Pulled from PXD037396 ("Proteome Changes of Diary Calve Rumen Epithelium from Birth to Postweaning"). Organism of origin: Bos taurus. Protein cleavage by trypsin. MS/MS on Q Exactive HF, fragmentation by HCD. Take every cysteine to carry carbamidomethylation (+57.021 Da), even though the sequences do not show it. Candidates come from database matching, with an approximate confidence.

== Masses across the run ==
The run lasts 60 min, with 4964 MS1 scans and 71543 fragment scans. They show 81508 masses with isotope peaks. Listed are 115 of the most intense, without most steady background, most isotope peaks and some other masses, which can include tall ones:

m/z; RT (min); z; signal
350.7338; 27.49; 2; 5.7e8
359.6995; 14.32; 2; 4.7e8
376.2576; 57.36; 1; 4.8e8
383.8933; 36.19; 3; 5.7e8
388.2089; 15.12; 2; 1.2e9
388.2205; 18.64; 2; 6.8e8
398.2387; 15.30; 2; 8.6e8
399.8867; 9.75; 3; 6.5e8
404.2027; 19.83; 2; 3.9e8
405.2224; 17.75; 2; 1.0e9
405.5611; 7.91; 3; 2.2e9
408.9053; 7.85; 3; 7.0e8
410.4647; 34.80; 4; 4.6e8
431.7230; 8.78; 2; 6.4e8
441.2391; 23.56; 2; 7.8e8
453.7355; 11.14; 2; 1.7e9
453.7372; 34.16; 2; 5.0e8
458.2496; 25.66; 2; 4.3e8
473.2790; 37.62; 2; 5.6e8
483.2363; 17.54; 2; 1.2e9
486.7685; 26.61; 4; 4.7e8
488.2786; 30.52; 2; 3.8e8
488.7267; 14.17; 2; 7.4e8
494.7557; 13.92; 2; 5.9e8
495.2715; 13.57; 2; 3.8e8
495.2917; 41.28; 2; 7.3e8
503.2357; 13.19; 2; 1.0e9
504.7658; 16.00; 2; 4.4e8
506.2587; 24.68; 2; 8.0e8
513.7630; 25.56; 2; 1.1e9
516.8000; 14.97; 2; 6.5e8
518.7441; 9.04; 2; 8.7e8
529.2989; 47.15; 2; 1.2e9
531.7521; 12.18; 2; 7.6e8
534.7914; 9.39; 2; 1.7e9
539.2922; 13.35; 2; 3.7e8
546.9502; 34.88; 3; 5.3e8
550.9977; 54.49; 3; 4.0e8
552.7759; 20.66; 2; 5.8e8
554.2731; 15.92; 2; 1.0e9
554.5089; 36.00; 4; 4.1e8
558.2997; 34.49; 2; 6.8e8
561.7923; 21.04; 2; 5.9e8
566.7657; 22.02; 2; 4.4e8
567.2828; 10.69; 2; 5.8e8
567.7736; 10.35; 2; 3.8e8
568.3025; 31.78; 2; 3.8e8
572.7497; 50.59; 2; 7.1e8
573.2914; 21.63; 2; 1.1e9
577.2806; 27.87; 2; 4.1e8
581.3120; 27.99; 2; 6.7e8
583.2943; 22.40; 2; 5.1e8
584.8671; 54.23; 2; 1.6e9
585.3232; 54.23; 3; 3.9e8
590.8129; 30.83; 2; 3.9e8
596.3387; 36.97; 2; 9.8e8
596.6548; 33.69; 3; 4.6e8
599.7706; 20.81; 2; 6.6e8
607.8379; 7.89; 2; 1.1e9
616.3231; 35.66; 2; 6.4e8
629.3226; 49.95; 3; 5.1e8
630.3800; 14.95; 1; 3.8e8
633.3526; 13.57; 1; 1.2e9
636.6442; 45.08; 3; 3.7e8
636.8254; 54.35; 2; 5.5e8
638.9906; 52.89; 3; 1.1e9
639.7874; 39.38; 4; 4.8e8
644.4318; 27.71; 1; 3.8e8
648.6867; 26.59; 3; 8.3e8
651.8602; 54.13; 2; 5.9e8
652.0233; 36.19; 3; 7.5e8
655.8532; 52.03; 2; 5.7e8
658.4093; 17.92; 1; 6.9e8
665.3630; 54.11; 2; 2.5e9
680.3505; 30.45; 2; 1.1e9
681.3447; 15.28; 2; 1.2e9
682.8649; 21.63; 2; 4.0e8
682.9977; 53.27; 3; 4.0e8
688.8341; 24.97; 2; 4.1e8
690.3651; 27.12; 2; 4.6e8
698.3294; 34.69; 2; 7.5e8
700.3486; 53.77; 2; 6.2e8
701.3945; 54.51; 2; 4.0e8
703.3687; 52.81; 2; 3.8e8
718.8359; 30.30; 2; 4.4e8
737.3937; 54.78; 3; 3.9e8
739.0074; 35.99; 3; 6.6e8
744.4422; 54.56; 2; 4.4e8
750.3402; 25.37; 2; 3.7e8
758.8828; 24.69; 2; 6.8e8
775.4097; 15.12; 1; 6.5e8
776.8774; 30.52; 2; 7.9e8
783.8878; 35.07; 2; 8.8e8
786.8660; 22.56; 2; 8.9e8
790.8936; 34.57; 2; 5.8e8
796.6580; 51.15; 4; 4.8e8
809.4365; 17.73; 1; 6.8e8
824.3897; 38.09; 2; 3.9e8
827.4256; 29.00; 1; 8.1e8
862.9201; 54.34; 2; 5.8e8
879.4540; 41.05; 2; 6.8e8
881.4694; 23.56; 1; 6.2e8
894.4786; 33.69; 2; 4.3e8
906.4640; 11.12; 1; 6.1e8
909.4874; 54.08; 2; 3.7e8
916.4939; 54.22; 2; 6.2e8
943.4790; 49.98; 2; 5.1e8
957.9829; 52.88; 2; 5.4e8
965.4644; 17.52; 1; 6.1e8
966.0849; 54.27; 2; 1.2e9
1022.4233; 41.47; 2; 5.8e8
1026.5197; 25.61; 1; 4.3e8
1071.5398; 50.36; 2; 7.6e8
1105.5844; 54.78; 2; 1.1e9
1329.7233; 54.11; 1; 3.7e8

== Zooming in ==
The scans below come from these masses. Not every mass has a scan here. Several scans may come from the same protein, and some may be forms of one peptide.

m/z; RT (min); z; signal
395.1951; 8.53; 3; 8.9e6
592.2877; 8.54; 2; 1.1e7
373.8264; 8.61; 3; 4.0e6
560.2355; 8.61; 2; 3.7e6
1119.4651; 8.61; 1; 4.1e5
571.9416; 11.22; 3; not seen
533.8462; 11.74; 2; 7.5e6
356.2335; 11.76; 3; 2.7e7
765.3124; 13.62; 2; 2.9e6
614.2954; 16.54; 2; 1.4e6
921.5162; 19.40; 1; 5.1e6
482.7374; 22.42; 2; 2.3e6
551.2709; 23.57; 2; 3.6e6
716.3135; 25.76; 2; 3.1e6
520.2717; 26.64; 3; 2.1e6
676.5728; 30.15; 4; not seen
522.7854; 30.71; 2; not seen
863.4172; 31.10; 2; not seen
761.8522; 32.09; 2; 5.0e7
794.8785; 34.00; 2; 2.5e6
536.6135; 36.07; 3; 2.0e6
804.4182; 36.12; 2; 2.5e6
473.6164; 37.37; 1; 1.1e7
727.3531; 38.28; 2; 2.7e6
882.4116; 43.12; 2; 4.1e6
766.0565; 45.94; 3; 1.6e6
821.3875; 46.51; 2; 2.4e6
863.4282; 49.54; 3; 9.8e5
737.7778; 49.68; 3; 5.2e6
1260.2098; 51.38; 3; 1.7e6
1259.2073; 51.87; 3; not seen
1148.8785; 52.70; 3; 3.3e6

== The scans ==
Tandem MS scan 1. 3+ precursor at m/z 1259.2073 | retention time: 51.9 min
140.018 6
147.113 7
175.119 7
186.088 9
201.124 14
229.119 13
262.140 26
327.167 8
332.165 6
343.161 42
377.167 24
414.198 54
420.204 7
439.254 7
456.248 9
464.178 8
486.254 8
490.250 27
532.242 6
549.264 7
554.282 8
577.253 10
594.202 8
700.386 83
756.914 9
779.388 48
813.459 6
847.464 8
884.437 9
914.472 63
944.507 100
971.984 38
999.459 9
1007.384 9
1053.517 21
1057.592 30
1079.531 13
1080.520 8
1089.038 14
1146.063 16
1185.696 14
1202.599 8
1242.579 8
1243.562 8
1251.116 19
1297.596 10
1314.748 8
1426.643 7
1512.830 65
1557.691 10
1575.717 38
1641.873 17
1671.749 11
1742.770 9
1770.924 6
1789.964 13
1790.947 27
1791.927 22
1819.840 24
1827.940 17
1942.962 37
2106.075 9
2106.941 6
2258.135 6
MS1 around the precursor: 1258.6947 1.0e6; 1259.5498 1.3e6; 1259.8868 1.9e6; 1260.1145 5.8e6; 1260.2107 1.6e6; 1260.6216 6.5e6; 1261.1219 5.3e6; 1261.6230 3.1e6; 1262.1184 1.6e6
Best hit: AIM(ox)MASQNLMCGHQDVMVAGGMESMSNVPYVMNR (confidence 0.70); AIMMASQNLM(ox)CGHQDVMVAGGMESMSNVPYVMNR (confidence 0.10); AIMM(ox)ASQNLMCGHQDVMVAGGMESMSNVPYVMNR (confidence 0.05)
Protein: Acetyl-CoA acetyltransferase, mitochondrial (ACAT1, Q29RZ0)
Matched peaks for the leading candidate:
ion	m/z
y1	175.119
b3	332.165
y3	420.204
y6	779.388
y9	1079.531
y11	1297.596
y12	1426.643
y13	1557.691
y15	1671.749
y16	1742.770
Further peaks fit a co-eluting peptide: DINAYNGEEPTEKLPFPIIDDK, charge 2, m/z 1259.62; its peaks: y1 147.113, b2 229.119, y2 262.140, b3 343.161, y3 377.167, b4 414.198, y4 490.250, y6 700.386, y8 944.507, y9 1057.592, y10 1185.696, y13 1512.830, y14 1641.873, y15 1770.924, y16 1827.940

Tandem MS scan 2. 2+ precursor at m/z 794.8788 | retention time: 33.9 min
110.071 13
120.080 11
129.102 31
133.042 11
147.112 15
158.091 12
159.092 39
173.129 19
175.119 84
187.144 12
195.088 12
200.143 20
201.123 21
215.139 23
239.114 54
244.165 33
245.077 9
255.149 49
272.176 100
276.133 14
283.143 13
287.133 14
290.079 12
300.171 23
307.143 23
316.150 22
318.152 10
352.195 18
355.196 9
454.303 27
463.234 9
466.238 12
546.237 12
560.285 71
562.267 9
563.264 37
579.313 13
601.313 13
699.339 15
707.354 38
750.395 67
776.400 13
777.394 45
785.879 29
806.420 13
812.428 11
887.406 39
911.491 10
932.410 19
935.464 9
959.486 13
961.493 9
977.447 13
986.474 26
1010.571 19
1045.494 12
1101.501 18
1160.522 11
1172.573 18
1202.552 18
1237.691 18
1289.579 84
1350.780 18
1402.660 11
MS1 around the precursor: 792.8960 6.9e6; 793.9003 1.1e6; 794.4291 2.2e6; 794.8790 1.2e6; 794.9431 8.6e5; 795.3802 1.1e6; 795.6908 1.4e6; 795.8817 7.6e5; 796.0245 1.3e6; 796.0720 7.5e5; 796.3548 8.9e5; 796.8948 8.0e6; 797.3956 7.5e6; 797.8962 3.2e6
Best hit: WLSTDVGNDVEEPK (confidence 0.99)
Protein: Target of myb1 membrane trafficking protein (TOM1, A0A3Q1MAL1)
Matched peaks:
ion	m/z
y1-H2O	129.102
y1	147.112
W immonium	159.092
y2	244.165
a2	272.176
b2	300.171
int(TDV)	316.150
y3-H2O	355.196
y5	601.313
precursor-H2O 2+	785.879
y8	887.406
y9	986.474
y10	1101.501
y11	1202.552
y12	1289.579
y13	1402.660

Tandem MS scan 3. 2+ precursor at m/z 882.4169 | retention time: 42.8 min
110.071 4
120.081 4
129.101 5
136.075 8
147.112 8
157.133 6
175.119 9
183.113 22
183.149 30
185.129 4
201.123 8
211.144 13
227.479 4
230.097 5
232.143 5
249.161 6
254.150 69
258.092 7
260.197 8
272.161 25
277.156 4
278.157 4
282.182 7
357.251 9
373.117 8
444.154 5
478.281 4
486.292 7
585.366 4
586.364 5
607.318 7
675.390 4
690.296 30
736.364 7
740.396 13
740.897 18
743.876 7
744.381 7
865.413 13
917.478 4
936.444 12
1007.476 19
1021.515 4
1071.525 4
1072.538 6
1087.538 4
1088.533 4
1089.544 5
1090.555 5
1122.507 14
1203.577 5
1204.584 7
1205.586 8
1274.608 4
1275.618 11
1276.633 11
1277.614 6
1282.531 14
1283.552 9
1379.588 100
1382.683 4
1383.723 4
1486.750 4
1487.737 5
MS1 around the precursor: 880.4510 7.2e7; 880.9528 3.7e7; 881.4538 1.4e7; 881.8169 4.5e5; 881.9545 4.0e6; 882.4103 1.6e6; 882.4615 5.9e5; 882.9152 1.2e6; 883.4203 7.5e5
Best hit: LSALPCDAAEEEFVGR (confidence 0.99)
Protein: Small ribosomal subunit protein uS9m (MRPS9, Q58DQ5)
Matched peaks:
ion	m/z
F immonium	120.081
int(AL-CO)	157.133
y1	175.119
b2-H2O	183.113
int(LP-CO)	183.149
int(AL)	185.129
b2	201.123
int(LP)	211.144
int(PC-CO)	230.097
y2	232.143
b3-H2O	254.150
int(PC)	258.092
b3	272.161
int(ALP)	282.182
int(PCD)	373.117
int(PCDA)	444.154
y4	478.281
y5	607.318
y12 2+	690.296
y6	736.364
y7	865.413
y8	936.444
y9	1007.476
y10	1122.507
y11	1282.531
y12	1379.588

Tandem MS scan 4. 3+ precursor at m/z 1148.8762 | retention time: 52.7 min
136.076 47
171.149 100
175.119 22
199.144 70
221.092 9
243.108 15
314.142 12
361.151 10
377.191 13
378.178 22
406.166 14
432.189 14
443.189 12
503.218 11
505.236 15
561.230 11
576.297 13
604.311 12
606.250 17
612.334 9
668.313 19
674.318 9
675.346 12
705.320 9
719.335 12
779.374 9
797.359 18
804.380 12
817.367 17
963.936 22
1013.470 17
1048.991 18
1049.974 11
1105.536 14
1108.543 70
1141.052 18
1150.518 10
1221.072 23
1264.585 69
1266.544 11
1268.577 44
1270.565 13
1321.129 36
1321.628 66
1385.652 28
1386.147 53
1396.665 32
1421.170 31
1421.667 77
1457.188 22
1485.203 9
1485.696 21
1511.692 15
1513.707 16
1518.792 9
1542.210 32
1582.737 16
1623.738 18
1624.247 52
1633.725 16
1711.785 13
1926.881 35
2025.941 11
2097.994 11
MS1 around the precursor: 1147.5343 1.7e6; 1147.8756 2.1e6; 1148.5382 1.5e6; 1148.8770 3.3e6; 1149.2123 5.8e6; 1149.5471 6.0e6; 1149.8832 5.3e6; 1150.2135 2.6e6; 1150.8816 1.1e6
Best hit: VVYGGGAAEISCALAVSQEADKCPTLEQYAMR (confidence 0.99)
Protein: T-complex protein 1 subunit epsilon (CCT5, F1MWD3)
Matched peaks:
ion	m/z
Y immonium	136.076
a2	171.149
y1	175.119
b2	199.144
int(YG)	221.092
int(GGGA)	243.108
y3	377.191
int(ISCA)	432.189
b7	604.311
y5	668.313
b8	675.346
y6	797.359
b9	804.380
y16 2+	963.936
y17 2+	1013.470
y18 2+	1048.991
y19 2+	1105.536
y9	1108.543
y20 2+	1141.052
y21 2+	1221.072
y22 2+	1264.585
y10	1268.577
y23 2+	1321.129
y23 2+ iso1	1321.628
y24 2+	1385.652
y24 2+ iso1	1386.147
y11	1396.665
y25 2+	1421.170
y25 2+ iso1	1421.667
y27 2+	1485.203
y27 2+ iso1	1485.696
y12	1511.692
y28 2+	1513.707
b16	1518.792
y29 2+	1542.210
y13	1582.737
y30 2+	1623.738
y30 2+ iso1	1624.247
y14	1711.785
y16	1926.881
y17	2025.941

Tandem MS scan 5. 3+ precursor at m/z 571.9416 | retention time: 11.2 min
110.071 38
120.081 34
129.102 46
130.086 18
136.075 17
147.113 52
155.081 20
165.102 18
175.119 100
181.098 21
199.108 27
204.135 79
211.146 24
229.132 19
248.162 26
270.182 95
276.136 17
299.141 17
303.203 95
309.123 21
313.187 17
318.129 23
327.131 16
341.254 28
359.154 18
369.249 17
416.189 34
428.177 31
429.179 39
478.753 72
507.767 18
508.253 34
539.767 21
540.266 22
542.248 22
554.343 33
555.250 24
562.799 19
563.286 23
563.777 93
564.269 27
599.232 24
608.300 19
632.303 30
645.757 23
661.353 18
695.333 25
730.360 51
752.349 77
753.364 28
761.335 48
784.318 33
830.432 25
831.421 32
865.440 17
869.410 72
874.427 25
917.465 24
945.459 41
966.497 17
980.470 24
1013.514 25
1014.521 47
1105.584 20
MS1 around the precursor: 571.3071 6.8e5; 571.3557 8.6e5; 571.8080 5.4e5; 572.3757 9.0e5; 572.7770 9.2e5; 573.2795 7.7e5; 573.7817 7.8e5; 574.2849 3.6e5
Best hit: HADHSSLTLGSGSSTTR (confidence 0.98)
Protein: E3 ubiquitin-protein ligase HUWE1 (HUWE1, A0AAA9SGA6)
Matched peaks:
ion	m/z
H immonium	110.071
y1	175.119
b6-H2O 2+	309.123
b6 2+	318.129
b8-H2O 2+	416.189
y6	608.300
y7	695.333
y8	752.349
y15 2+	753.364
y9	865.440

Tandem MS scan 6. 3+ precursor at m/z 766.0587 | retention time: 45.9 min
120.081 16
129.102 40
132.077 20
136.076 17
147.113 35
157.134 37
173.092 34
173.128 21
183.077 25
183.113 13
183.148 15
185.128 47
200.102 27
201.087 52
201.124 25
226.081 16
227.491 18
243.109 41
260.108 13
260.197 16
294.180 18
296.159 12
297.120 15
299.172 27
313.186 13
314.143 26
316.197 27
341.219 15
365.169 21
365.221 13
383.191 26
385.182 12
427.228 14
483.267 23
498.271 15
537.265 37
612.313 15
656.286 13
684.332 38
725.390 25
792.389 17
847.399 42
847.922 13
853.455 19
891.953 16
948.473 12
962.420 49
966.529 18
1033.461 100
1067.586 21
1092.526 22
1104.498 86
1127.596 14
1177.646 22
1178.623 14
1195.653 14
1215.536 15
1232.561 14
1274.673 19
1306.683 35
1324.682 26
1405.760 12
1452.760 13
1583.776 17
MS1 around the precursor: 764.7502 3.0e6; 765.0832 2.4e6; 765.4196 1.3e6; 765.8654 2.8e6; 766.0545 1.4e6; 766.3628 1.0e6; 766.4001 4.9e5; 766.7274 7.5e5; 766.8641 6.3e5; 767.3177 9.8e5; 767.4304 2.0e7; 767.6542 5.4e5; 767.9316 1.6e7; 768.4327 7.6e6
Best hit: EALSLAQMQEQTLQLEHQAK (confidence 0.99)
Protein: ATPase family AAA domain-containing protein 3 (ATAD3, A7YWC4)
Matched peaks:
ion	m/z
y1-H2O	129.102
y1	147.113
a2	173.092
b2-H2O	183.077
b2	201.087
y2-NH3	201.124
b3-H2O	296.159
int(LAQ)	313.186
b4-H2O	383.191
y7 2+	427.228
y4	483.267
y5	612.313
y6	725.390
y13 2+	792.389
y14-NH3 2+	847.922
y7	853.455
y15 2+	891.953
y16 2+	948.473
y8	966.529
y9	1067.586
y10-H2O	1177.646
y10-NH3	1178.623
y10	1195.653
y11-H2O	1306.683
y11	1324.682
y12	1452.760
y13	1583.776
Further peaks fit a co-eluting peptide: LANQAADYFGDAFK, charge 2, m/z 765.87; its peaks: b2 185.128, y2 294.180, b3 299.172, y3 365.221, b5 498.271, y5 537.265, b7 684.332, b8 847.399, y8 962.420, y9 1033.461, y10 1104.498, y11 1232.561

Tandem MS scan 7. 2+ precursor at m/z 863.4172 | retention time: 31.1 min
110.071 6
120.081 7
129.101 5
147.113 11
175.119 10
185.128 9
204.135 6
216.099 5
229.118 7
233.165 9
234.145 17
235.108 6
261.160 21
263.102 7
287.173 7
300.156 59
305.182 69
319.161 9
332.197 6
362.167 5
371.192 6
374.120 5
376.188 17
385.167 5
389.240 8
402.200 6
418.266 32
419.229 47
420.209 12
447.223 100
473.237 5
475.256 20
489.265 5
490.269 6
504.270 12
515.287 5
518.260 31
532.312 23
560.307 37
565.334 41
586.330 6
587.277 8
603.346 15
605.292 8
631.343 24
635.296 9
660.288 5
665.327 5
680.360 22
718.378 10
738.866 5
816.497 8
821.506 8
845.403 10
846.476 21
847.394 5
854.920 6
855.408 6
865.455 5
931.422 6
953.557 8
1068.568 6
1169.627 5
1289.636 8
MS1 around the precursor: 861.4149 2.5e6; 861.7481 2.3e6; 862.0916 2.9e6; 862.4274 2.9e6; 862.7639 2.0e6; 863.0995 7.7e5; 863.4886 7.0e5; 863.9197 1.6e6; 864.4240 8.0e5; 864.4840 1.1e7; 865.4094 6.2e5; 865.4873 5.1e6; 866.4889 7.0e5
Best hit: GQNHSDDFVQVNPLR (confidence 0.60); SPKNGCARYCNATVK (confidence 0.05)
Protein: Glutathione S-transferase theta 2 (GSTT2, A0ABI0P3R2), if the peptide is right
Matched peaks for the leading candidate:
ion	m/z
H immonium	110.071
F immonium	120.081
y1	175.119
precursor-NH3 2+	854.920
y11	1289.636

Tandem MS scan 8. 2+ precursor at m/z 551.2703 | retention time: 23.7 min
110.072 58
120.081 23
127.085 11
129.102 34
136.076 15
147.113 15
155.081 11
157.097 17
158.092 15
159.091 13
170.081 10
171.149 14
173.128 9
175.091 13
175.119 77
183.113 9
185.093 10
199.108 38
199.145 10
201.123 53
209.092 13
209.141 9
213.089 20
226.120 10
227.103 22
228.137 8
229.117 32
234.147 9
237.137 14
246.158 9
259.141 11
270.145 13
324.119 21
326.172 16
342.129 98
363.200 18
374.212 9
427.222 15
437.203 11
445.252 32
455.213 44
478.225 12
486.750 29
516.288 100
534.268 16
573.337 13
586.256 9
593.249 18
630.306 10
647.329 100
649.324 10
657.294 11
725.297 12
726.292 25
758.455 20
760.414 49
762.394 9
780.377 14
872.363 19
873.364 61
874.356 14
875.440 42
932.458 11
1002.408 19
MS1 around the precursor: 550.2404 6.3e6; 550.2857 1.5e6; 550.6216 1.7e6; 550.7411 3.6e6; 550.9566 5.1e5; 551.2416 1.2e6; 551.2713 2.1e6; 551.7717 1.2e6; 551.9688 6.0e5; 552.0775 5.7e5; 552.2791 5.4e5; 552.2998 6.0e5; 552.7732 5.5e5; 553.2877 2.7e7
Best hit: EPDSPCRLK (confidence 0.50)
Protein: Astrotactin-2 (ASTN2, F1MBC0), if the peptide is right
Matched peaks:
ion	m/z
y1-H2O	129.102
y1	147.113
a2	199.108
b2-H2O	209.092
b2	227.103
b3-H2O	324.119
b3	342.129
b8 2+	478.225
y8 2+	486.750
y6	760.414
y7	875.440

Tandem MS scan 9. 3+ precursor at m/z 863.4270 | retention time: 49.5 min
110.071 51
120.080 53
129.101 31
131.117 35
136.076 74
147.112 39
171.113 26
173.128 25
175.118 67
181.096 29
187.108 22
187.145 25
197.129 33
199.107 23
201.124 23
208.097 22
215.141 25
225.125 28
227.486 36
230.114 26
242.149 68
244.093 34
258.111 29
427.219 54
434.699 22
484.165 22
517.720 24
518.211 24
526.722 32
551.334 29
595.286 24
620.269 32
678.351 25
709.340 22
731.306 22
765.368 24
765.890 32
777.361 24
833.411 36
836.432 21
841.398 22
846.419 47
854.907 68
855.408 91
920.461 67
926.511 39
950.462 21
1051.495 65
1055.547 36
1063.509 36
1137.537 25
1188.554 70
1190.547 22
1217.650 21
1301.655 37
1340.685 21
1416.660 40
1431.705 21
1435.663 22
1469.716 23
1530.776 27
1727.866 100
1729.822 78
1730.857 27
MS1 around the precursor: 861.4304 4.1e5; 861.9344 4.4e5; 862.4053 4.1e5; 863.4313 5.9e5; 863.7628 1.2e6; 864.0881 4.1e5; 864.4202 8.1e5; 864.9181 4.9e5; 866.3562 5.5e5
Best hit: IQGGYENVPTIDIHMNQINFER (confidence 0.90)
Protein: Procollagen-lysine,2-oxoglutarate 5-dioxygenase 1 (PLOD1, O77588)
Matched peaks:
ion	m/z
H immonium	110.071
F immonium	120.080
Y immonium	136.076
y1	175.118
b2-NH3	225.125
b2	242.149
int(PTID)	427.219
y5	678.351
y12 2+	765.368
y7	920.461
y8	1051.495
y9	1188.554
y10	1301.655
y11	1416.660
y14	1727.866

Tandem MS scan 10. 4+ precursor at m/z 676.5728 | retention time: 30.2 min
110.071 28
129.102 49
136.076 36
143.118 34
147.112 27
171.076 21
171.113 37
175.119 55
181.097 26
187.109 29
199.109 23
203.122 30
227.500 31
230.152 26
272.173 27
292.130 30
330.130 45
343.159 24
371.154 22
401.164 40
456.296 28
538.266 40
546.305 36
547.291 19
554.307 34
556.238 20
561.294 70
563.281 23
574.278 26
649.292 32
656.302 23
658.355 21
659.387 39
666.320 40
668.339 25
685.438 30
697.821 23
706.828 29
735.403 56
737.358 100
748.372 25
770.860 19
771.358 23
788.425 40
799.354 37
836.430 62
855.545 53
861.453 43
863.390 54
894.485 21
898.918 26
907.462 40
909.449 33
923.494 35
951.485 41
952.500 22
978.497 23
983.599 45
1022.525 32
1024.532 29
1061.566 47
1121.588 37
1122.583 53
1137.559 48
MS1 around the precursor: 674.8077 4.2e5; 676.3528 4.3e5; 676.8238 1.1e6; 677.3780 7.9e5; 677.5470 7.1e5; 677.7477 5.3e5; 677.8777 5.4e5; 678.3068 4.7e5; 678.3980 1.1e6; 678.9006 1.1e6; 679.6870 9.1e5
Best hit: TVHQNSIYHCATQGQAAVAQSFER (confidence 0.90)
Protein: Kynurenine aminotransferase 1 (KYAT1, A0AAA9TKC4)
Matched peaks:
ion	m/z
H immonium	110.071
Y immonium	136.076
y1	175.119
y4	538.266
y5-NH3	649.292
b11 2+	656.302
y5	666.320
b12-H2O 2+	697.821
b12 2+	706.828
y6	737.358
b13 2+	770.860
b13 2+ iso1	771.358
b14 2+	799.354
y7	836.430
b15 2+	863.390
b16 2+	898.918
y8	907.462
y9	978.497

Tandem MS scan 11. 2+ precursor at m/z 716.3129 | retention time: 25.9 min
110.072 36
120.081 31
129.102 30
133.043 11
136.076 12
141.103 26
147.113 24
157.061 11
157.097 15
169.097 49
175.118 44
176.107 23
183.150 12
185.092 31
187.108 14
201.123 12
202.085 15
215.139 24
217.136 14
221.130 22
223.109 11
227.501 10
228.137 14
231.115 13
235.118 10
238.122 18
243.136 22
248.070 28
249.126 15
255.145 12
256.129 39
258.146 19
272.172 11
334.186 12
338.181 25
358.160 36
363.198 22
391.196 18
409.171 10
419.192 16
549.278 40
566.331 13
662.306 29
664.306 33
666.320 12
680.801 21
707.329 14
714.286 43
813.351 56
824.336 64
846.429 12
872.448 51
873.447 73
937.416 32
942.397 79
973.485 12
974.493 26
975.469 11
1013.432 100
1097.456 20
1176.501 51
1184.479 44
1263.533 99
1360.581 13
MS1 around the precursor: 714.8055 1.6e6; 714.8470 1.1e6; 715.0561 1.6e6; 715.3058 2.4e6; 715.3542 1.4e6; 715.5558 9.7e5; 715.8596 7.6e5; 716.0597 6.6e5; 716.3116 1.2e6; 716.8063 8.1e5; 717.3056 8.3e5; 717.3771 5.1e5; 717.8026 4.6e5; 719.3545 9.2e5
Best hit: APSYAEVCSEYR (confidence 0.99)
Protein: SPINK5 protein (SPINK5, A6QQG1)
Matched peaks:
ion	m/z
C(cam) immonium	133.043
Y immonium	136.076
a2	141.103
b2	169.097
y1	175.118
a3	228.137
b3	256.129
y2	338.181
a4	391.196
b4	419.192
y5	714.286
y6	813.351
y7	942.397
y8	1013.432
y9	1176.501
y10	1263.533
y11	1360.581
Further peaks fit a co-eluting peptide: IEDVTPIPSDSTR, charge 2, m/z 715.36; its peaks: b2 243.136, b3 358.160, y3 363.198, y6 662.306, y8 872.448

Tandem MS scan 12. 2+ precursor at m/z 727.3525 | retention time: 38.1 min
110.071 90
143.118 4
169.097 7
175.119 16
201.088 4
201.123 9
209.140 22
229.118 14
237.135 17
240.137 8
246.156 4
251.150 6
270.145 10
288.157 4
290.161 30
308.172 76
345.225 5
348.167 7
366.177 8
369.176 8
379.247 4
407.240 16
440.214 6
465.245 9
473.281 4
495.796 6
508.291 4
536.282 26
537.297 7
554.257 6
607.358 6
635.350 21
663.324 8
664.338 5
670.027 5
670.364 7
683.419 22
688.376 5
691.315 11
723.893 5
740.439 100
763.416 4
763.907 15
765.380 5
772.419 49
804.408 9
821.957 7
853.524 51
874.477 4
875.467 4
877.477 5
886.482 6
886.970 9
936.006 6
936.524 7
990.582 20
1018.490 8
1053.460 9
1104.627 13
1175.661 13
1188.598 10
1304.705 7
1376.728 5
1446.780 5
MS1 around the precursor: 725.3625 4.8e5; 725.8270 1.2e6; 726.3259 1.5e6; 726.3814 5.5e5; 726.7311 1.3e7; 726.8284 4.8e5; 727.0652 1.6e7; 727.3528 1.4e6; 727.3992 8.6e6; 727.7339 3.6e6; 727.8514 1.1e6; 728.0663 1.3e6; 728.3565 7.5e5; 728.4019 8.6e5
Best hit: SSLICQATDFSPK (confidence 0.90)
Protein: Ig-like domain-containing protein (G5E5T5)
Matched peaks:
ion	m/z
b3-H2O	270.145
b3	288.157
y7	765.380
y9	1053.460

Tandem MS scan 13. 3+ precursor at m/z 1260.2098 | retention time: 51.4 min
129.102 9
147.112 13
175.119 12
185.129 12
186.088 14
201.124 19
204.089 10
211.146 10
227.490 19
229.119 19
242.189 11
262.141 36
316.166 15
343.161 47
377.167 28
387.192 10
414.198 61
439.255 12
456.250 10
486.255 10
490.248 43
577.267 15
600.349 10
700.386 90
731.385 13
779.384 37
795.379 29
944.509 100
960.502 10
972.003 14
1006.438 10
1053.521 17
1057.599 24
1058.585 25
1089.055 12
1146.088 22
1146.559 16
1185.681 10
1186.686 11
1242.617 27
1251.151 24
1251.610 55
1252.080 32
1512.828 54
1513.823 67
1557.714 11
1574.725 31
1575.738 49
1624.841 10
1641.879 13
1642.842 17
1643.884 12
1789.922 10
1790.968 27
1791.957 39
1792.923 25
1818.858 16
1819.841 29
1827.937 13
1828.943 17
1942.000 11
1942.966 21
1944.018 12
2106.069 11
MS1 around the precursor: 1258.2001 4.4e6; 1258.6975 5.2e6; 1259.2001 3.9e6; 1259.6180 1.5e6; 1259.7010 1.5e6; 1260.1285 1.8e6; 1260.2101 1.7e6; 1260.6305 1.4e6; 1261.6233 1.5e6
Best hit: no confident match

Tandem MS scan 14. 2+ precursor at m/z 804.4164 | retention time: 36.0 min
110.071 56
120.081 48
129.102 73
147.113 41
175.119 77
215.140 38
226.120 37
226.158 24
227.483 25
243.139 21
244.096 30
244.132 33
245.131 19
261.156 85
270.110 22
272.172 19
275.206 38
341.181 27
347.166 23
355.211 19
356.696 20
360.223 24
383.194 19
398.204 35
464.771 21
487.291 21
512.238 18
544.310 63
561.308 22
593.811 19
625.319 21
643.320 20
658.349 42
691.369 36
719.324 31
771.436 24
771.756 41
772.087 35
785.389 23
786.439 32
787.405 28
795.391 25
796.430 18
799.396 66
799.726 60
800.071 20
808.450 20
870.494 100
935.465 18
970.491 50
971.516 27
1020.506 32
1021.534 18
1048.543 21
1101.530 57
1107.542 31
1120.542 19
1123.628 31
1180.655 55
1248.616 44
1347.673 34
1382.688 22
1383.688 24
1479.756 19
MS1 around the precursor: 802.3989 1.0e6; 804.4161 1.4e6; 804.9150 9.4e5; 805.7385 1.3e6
Best hit: KPFQSPDGIMFVNK (confidence 0.99)
Protein: SPINK5 protein (SPINK5, A6QQG1)
Matched peaks:
ion	m/z
F immonium	120.081
y1-H2O	129.102
y1	147.113
b2	226.158
y2-NH3	244.132
y2	261.156
int(PDG)	270.110
b3-H2O	355.211
y3	360.223
int(PDGI)	383.194
y7	808.450
b9	970.491
y9	1020.506
b10	1101.530
y10	1107.542
b11	1248.616
b12	1347.673
y12	1382.688
y12 iso1	1383.688
y13	1479.756

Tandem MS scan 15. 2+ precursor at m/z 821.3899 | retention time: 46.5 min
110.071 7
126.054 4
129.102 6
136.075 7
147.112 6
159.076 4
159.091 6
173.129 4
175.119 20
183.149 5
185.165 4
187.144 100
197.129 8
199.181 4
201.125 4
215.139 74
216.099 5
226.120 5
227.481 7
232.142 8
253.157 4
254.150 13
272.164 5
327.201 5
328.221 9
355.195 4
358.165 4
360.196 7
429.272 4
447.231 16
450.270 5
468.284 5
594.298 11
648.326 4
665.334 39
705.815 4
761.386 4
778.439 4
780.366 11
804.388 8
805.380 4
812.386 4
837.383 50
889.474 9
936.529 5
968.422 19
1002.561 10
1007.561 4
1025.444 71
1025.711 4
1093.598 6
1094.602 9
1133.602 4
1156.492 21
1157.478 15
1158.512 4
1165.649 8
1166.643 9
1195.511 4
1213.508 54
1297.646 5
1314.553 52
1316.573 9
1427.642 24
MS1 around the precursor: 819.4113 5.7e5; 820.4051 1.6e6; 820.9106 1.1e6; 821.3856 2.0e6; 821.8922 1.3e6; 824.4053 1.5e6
Best hit: TILTGMGMGDAFSQGR (confidence 0.99)
Protein: Serpin family B member 2 (SERPINB2, F1N529)
Matched peaks:
ion	m/z
int(TG)	159.076
y1	175.119
a2	187.144
b2-H2O	197.129
b2	215.139
int(SQ)	216.099
y2	232.142
b3	328.221
y3	360.196
b4	429.272
y4	447.231
b5-H2O	468.284
y5	594.298
y6	665.334
y14-NH3 2+	705.815
y7	780.366
precursor-H2O 2+	812.386
y8	837.383
y9	968.422
y10	1025.444
y11	1156.492
y12-H2O	1195.511
y12	1213.508
y13	1314.553
y14	1427.642

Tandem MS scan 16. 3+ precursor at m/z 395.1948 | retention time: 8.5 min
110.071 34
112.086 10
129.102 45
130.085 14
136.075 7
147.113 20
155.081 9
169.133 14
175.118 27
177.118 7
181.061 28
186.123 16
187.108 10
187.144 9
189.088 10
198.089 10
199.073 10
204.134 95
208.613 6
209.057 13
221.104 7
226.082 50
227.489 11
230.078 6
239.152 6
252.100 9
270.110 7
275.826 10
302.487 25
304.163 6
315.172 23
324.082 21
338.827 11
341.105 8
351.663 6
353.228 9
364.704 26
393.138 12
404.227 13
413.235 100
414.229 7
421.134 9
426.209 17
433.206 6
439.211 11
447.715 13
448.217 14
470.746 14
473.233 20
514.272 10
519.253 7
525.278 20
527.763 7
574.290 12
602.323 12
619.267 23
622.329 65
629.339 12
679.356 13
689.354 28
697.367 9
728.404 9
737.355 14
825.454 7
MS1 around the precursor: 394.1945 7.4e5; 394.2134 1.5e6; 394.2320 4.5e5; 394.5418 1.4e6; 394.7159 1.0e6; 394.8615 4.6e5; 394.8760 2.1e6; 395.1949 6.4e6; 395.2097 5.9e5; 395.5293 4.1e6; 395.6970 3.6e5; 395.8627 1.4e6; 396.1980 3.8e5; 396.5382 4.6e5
Best hit: ENDPVRGPDGK (confidence 0.99)
Protein: SPINK5 protein (SPINK5, A6QQG1)
Matched peaks:
ion	m/z
R-NH3 immonium	112.086
y1-H2O	129.102
y1-NH3	130.085
y1	147.113
int(GP)	155.081
y2-H2O	186.123
y2-NH3	187.108
y2	204.134
y4 2+	208.613
b2-H2O	226.082
int(ND)	230.078
int(GPD)	270.110
y8 3+	275.826
y6 2+	315.172
b3-H2O	341.105
int(PVR)	353.228
y7 2+	364.704
y8-H2O 2+	404.227
y8 2+	413.235
int(RGPD)	426.209
b8 2+	433.206
y9 2+	470.746
y5	473.233
y10-NH3 2+	519.253
y10 2+	527.763
int(PVRGPD)	622.329
y6	629.339
y7	728.404
y8	825.454

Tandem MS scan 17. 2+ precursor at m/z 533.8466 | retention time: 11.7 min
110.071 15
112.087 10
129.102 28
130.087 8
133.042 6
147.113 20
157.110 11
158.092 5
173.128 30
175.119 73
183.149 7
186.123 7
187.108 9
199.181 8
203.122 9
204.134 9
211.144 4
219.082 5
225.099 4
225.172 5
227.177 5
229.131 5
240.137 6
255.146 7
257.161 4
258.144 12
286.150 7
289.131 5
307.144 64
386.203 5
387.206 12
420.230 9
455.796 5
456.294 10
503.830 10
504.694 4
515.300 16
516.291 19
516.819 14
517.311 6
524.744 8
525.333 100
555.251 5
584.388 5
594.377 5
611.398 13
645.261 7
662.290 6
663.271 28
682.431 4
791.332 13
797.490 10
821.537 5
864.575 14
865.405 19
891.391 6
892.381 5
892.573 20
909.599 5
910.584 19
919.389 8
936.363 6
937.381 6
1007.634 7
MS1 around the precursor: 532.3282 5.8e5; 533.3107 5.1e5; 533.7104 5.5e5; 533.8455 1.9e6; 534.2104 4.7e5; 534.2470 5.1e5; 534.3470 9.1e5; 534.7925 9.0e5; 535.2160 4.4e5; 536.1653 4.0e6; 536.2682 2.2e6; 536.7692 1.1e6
Best hit: RLNVKPLAR (confidence 0.99)
Protein: Acetyl-CoA acetyltransferase, mitochondrial (ACAT1, Q29RZ0)
Matched peaks:
ion	m/z
R-NH3 immonium	112.087
y1-H2O	157.110
y1-NH3	158.092
y1	175.119
y2-NH3	229.131
y8 2+	455.796
y4	456.294
precursor-NH3 2+	525.333
y5	584.388
b5-NH3	594.377
b5	611.398
b7	821.537
a8	864.575
b8	892.573
y8	910.584

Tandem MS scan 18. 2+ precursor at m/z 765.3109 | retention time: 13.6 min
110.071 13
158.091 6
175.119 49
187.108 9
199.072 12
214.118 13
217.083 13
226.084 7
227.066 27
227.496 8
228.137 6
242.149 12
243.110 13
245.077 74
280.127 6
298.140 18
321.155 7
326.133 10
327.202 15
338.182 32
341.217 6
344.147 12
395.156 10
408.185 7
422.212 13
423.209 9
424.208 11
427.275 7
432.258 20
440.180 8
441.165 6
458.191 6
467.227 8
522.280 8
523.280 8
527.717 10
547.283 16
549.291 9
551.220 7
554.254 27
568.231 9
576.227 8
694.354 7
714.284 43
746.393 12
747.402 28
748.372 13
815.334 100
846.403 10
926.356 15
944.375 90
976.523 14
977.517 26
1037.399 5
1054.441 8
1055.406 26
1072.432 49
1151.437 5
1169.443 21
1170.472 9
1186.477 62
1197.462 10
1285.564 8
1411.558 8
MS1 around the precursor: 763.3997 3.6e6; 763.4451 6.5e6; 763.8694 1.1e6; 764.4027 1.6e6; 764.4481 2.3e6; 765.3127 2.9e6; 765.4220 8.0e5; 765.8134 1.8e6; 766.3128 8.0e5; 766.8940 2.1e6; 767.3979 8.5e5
Best hit: EDVNQETCSEYR (confidence 0.99)
Protein: SPINK5 protein (SPINK5, A6QQG1)
Matched peaks:
ion	m/z
y1-NH3	158.091
y1	175.119
int(VN)	214.118
a2	217.083
b2-H2O	227.066
int(NQ)	243.110
b2	245.077
y2-NH3	321.155
b3-H2O	326.133
y2	338.182
b3	344.147
b4-H2O	440.180
b4-NH3	441.165
b4	458.191
y3	467.227
y8-H2O 2+	527.717
y4	554.254
b5-H2O	568.231
y5	714.284
y6	815.334
y7-H2O	926.356
y7	944.375
y8-H2O	1054.441
y8-NH3	1055.406
y8	1072.432
y9-NH3	1169.443
y9	1186.477
y10	1285.564

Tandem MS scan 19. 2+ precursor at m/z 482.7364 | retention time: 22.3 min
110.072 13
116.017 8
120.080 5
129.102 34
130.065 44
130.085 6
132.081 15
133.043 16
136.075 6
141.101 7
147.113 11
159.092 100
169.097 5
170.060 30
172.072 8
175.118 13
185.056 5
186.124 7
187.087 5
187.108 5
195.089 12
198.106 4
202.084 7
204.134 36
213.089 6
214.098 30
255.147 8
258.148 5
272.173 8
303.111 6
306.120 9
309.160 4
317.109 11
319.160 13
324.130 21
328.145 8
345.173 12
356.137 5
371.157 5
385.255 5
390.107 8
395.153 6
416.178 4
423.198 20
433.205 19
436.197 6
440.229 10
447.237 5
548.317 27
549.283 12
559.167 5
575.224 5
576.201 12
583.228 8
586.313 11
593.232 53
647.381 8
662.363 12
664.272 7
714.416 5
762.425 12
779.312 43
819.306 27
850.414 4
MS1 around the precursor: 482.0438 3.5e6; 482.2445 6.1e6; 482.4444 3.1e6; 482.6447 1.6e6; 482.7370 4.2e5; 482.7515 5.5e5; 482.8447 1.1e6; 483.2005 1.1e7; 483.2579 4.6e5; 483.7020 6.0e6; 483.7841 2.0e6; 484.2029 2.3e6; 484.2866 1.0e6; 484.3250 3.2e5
Best hit: NGMLICTR (confidence 0.90)
Protein: SPINK5 protein (SPINK5, A6QQG1)
Matched peaks:
ion	m/z
C(cam) immonium	133.043
b2	172.072
y1	175.118
b3	303.111
y3	436.197
y4	549.283
y5	662.363
y7	850.414
Further peaks fit a co-eluting peptide: WWCNDGK, charge 2, m/z 483.20; its peaks: y1 147.113, y2 204.134, y3 319.160, y4 433.205, y5 593.232, y6 779.312

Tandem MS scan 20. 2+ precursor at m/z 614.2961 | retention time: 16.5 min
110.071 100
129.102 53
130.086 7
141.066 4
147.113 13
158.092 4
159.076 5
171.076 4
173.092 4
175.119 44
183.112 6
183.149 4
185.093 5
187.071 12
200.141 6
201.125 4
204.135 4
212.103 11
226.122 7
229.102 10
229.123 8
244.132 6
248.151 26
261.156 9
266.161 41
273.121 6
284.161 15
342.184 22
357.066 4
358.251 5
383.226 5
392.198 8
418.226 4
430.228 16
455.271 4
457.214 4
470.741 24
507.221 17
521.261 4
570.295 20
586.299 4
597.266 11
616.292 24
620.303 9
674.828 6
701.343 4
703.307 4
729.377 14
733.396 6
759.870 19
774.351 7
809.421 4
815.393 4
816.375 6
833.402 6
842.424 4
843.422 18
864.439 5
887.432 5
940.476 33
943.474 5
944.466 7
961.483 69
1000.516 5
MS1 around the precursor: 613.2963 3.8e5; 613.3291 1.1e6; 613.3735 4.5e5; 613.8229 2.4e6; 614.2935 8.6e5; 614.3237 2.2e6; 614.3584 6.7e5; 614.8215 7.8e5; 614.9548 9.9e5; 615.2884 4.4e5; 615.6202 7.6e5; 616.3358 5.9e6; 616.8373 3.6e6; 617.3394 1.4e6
Best hit: ADTPNLGEGPEK (confidence 0.99)
Protein: Syntaxin-binding protein 1 (STXBP2, F1MHC2)
Matched peaks:
ion	m/z
y1-H2O	129.102
y1-NH3	130.086
y1	147.113
a2	159.076
b2	187.071
y4	430.228
y9 2+	470.741
y10 2+	521.261
y6	616.292
y7	729.377
y8	843.422
y9	940.476
Further peaks fit a co-eluting peptide: HKPMLIDMNK, charge 2, m/z 613.82; its peaks: y2 261.156, b2 266.161, y3 392.198, y4 507.221, y5 620.303, y6 733.396, y8 961.483

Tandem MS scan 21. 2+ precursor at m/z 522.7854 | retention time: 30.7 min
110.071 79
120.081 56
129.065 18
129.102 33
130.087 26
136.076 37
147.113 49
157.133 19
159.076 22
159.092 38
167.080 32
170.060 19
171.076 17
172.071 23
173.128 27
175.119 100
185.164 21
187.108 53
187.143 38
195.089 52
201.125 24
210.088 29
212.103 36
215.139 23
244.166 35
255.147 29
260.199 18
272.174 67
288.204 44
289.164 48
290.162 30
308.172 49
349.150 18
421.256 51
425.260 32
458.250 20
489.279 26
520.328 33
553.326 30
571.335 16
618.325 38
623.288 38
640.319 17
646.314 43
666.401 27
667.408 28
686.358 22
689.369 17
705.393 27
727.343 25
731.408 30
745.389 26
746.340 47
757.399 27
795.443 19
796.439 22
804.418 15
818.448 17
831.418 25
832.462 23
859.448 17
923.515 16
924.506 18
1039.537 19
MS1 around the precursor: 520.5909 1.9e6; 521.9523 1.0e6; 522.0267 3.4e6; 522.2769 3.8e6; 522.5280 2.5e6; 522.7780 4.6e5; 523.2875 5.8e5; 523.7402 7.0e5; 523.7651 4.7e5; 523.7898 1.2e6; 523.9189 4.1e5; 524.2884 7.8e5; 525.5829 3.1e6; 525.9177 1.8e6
Best hit: VSLVGADDLR (confidence 0.75)
Protein: Protein scribble homolog (SCRIB, A0A3Q1LUY1), if the peptide is right
Matched peaks:
ion	m/z
y1	175.119
b2	187.108
y2	288.204
y6	646.314
y7	745.389

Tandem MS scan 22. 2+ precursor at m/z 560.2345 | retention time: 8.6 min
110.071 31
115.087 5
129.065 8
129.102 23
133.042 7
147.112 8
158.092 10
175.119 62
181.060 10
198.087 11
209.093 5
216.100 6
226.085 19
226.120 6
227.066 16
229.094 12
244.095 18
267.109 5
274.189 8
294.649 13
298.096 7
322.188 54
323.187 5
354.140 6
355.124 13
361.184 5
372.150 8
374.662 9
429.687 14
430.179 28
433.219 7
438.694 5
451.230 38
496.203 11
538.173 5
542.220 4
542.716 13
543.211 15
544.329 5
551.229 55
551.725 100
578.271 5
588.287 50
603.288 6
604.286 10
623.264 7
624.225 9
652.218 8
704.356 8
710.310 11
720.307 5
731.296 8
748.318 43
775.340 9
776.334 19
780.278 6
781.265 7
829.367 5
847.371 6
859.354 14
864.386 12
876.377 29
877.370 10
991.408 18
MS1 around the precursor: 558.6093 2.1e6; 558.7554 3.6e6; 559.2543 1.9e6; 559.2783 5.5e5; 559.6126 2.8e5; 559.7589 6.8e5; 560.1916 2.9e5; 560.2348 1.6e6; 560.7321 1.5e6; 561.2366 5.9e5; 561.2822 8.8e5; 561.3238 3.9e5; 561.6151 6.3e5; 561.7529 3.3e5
Best hit: QDQCHEFR (confidence 0.99)
Protein: SPINK5 protein (SPINK5, A6QQG1)
Matched peaks:
ion	m/z
H immonium	110.071
C(cam) immonium	133.042
y1-NH3	158.092
y1	175.119
a2	216.100
b2-H2O	226.085
b2-NH3	227.066
b2	244.095
int(HE)	267.109
y4 2+	294.649
int(CH)	298.096
y2	322.188
b3-H2O	354.140
b3-NH3	355.124
b3	372.150
y5 2+	374.662
y6-H2O 2+	429.687
y6-NH3 2+	430.179
y3-H2O	433.219
y6 2+	438.694
y3	451.230
y7 2+	496.203
precursor-H2O 2+	551.229
precursor-NH3 2+	551.725
y4	588.287
b5-NH3	652.218
y5-NH3	731.296
y5	748.318
b6-H2O	780.278
b6-NH3	781.265
y6-NH3	859.354
y6	876.377
y7	991.408

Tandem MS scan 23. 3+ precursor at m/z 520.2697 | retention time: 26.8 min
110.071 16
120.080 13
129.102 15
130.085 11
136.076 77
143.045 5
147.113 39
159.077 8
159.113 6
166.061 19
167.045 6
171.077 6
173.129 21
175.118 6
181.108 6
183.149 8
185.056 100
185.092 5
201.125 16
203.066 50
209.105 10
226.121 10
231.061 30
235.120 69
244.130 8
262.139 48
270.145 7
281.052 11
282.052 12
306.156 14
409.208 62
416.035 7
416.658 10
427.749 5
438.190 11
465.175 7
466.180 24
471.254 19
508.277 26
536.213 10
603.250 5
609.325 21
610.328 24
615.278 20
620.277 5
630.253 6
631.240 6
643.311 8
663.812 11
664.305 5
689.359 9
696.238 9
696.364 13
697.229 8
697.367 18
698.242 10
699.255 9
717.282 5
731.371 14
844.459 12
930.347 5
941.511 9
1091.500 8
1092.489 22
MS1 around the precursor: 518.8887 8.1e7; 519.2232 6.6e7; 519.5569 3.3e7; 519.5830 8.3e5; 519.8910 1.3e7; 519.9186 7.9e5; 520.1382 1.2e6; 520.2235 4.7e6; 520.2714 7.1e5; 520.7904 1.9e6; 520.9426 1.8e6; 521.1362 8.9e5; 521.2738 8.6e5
Best hit: none found
Some peaks fit a peptide that may have been co-isolated: DDPHACYSTVFDK, charge 3, m/z 518.89; its peaks: y1 147.113, b2 231.061, y2 262.139, y3 409.208, b4 465.175, y4 508.277, b5 536.213, y5 609.325, b6 696.238

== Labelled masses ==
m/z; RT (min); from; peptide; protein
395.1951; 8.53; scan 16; ENDPVRGPDGK; SPINK5
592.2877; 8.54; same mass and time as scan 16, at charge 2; ENDPVRGPDGK; SPINK5
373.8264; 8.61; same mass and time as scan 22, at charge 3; QDQCHEFR; SPINK5
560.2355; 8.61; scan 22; QDQCHEFR; SPINK5
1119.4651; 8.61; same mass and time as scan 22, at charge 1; QDQCHEFR; SPINK5
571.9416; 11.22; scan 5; HADHSSLTLGSGSSTTR; HUWE1
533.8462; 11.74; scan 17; RLNVKPLAR; ACAT1
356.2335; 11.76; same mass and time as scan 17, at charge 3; RLNVKPLAR; ACAT1
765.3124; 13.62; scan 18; EDVNQETCSEYR; SPINK5
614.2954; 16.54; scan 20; ADTPNLGEGPEK; STXBP2
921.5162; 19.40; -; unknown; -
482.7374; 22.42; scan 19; NGMLICTR; SPINK5
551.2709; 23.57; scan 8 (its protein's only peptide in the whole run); EPDSPCRLK (only a guess); ASTN2, if the peptide is right (rests on one peptide)
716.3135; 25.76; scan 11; APSYAEVCSEYR; SPINK5
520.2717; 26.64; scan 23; unknown; -
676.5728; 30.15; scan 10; TVHQNSIYHCATQGQAAVAQSFER; KYAT1
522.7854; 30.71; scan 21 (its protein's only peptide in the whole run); VSLVGADDLR (uncertain); SCRIB, if the peptide is right (rests on one peptide)
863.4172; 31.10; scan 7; GQNHSDDFVQVNPLR (uncertain); GSTT2, if the peptide is right
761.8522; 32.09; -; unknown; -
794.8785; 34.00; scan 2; WLSTDVGNDVEEPK; TOM1
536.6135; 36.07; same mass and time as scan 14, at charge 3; KPFQSPDGIMFVNK; SPINK5
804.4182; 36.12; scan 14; KPFQSPDGIMFVNK; SPINK5
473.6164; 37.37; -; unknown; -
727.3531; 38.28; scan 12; SSLICQATDFSPK; Ig-like domain-containing protein (G5E5T5)
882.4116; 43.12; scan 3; LSALPCDAAEEEFVGR; MRPS9
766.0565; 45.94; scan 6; EALSLAQMQEQTLQLEHQAK; ATAD3
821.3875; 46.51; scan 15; TILTGMGMGDAFSQGR; SERPINB2
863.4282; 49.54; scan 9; IQGGYENVPTIDIHMNQINFER; PLOD1
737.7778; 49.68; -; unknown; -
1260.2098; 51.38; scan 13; unknown; -
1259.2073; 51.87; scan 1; AIM(ox)MASQNLMCGHQDVMVAGGMESMSNVPYVMNR (site uncertain); ACAT1
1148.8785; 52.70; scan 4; VVYGGGAAEISCALAVSQEADKCPTLEQYAMR; CCT5

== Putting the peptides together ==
- Scans 1 and 17: 2 peptides of Acetyl-CoA acetyltransferase, mitochondrial (ACAT1, Q29RZ0). These scans cover residues 127-160 and 298-306 of its 422 residues.
- Scans 11, 14, 16, 18, 19 and 22: 6 peptides of SPINK5 protein (SPINK5, A6QQG1). These scans cover residues 23-34, 49-62, 249-259, 295-306, 440-447 and 846-853 of its 1091 residues.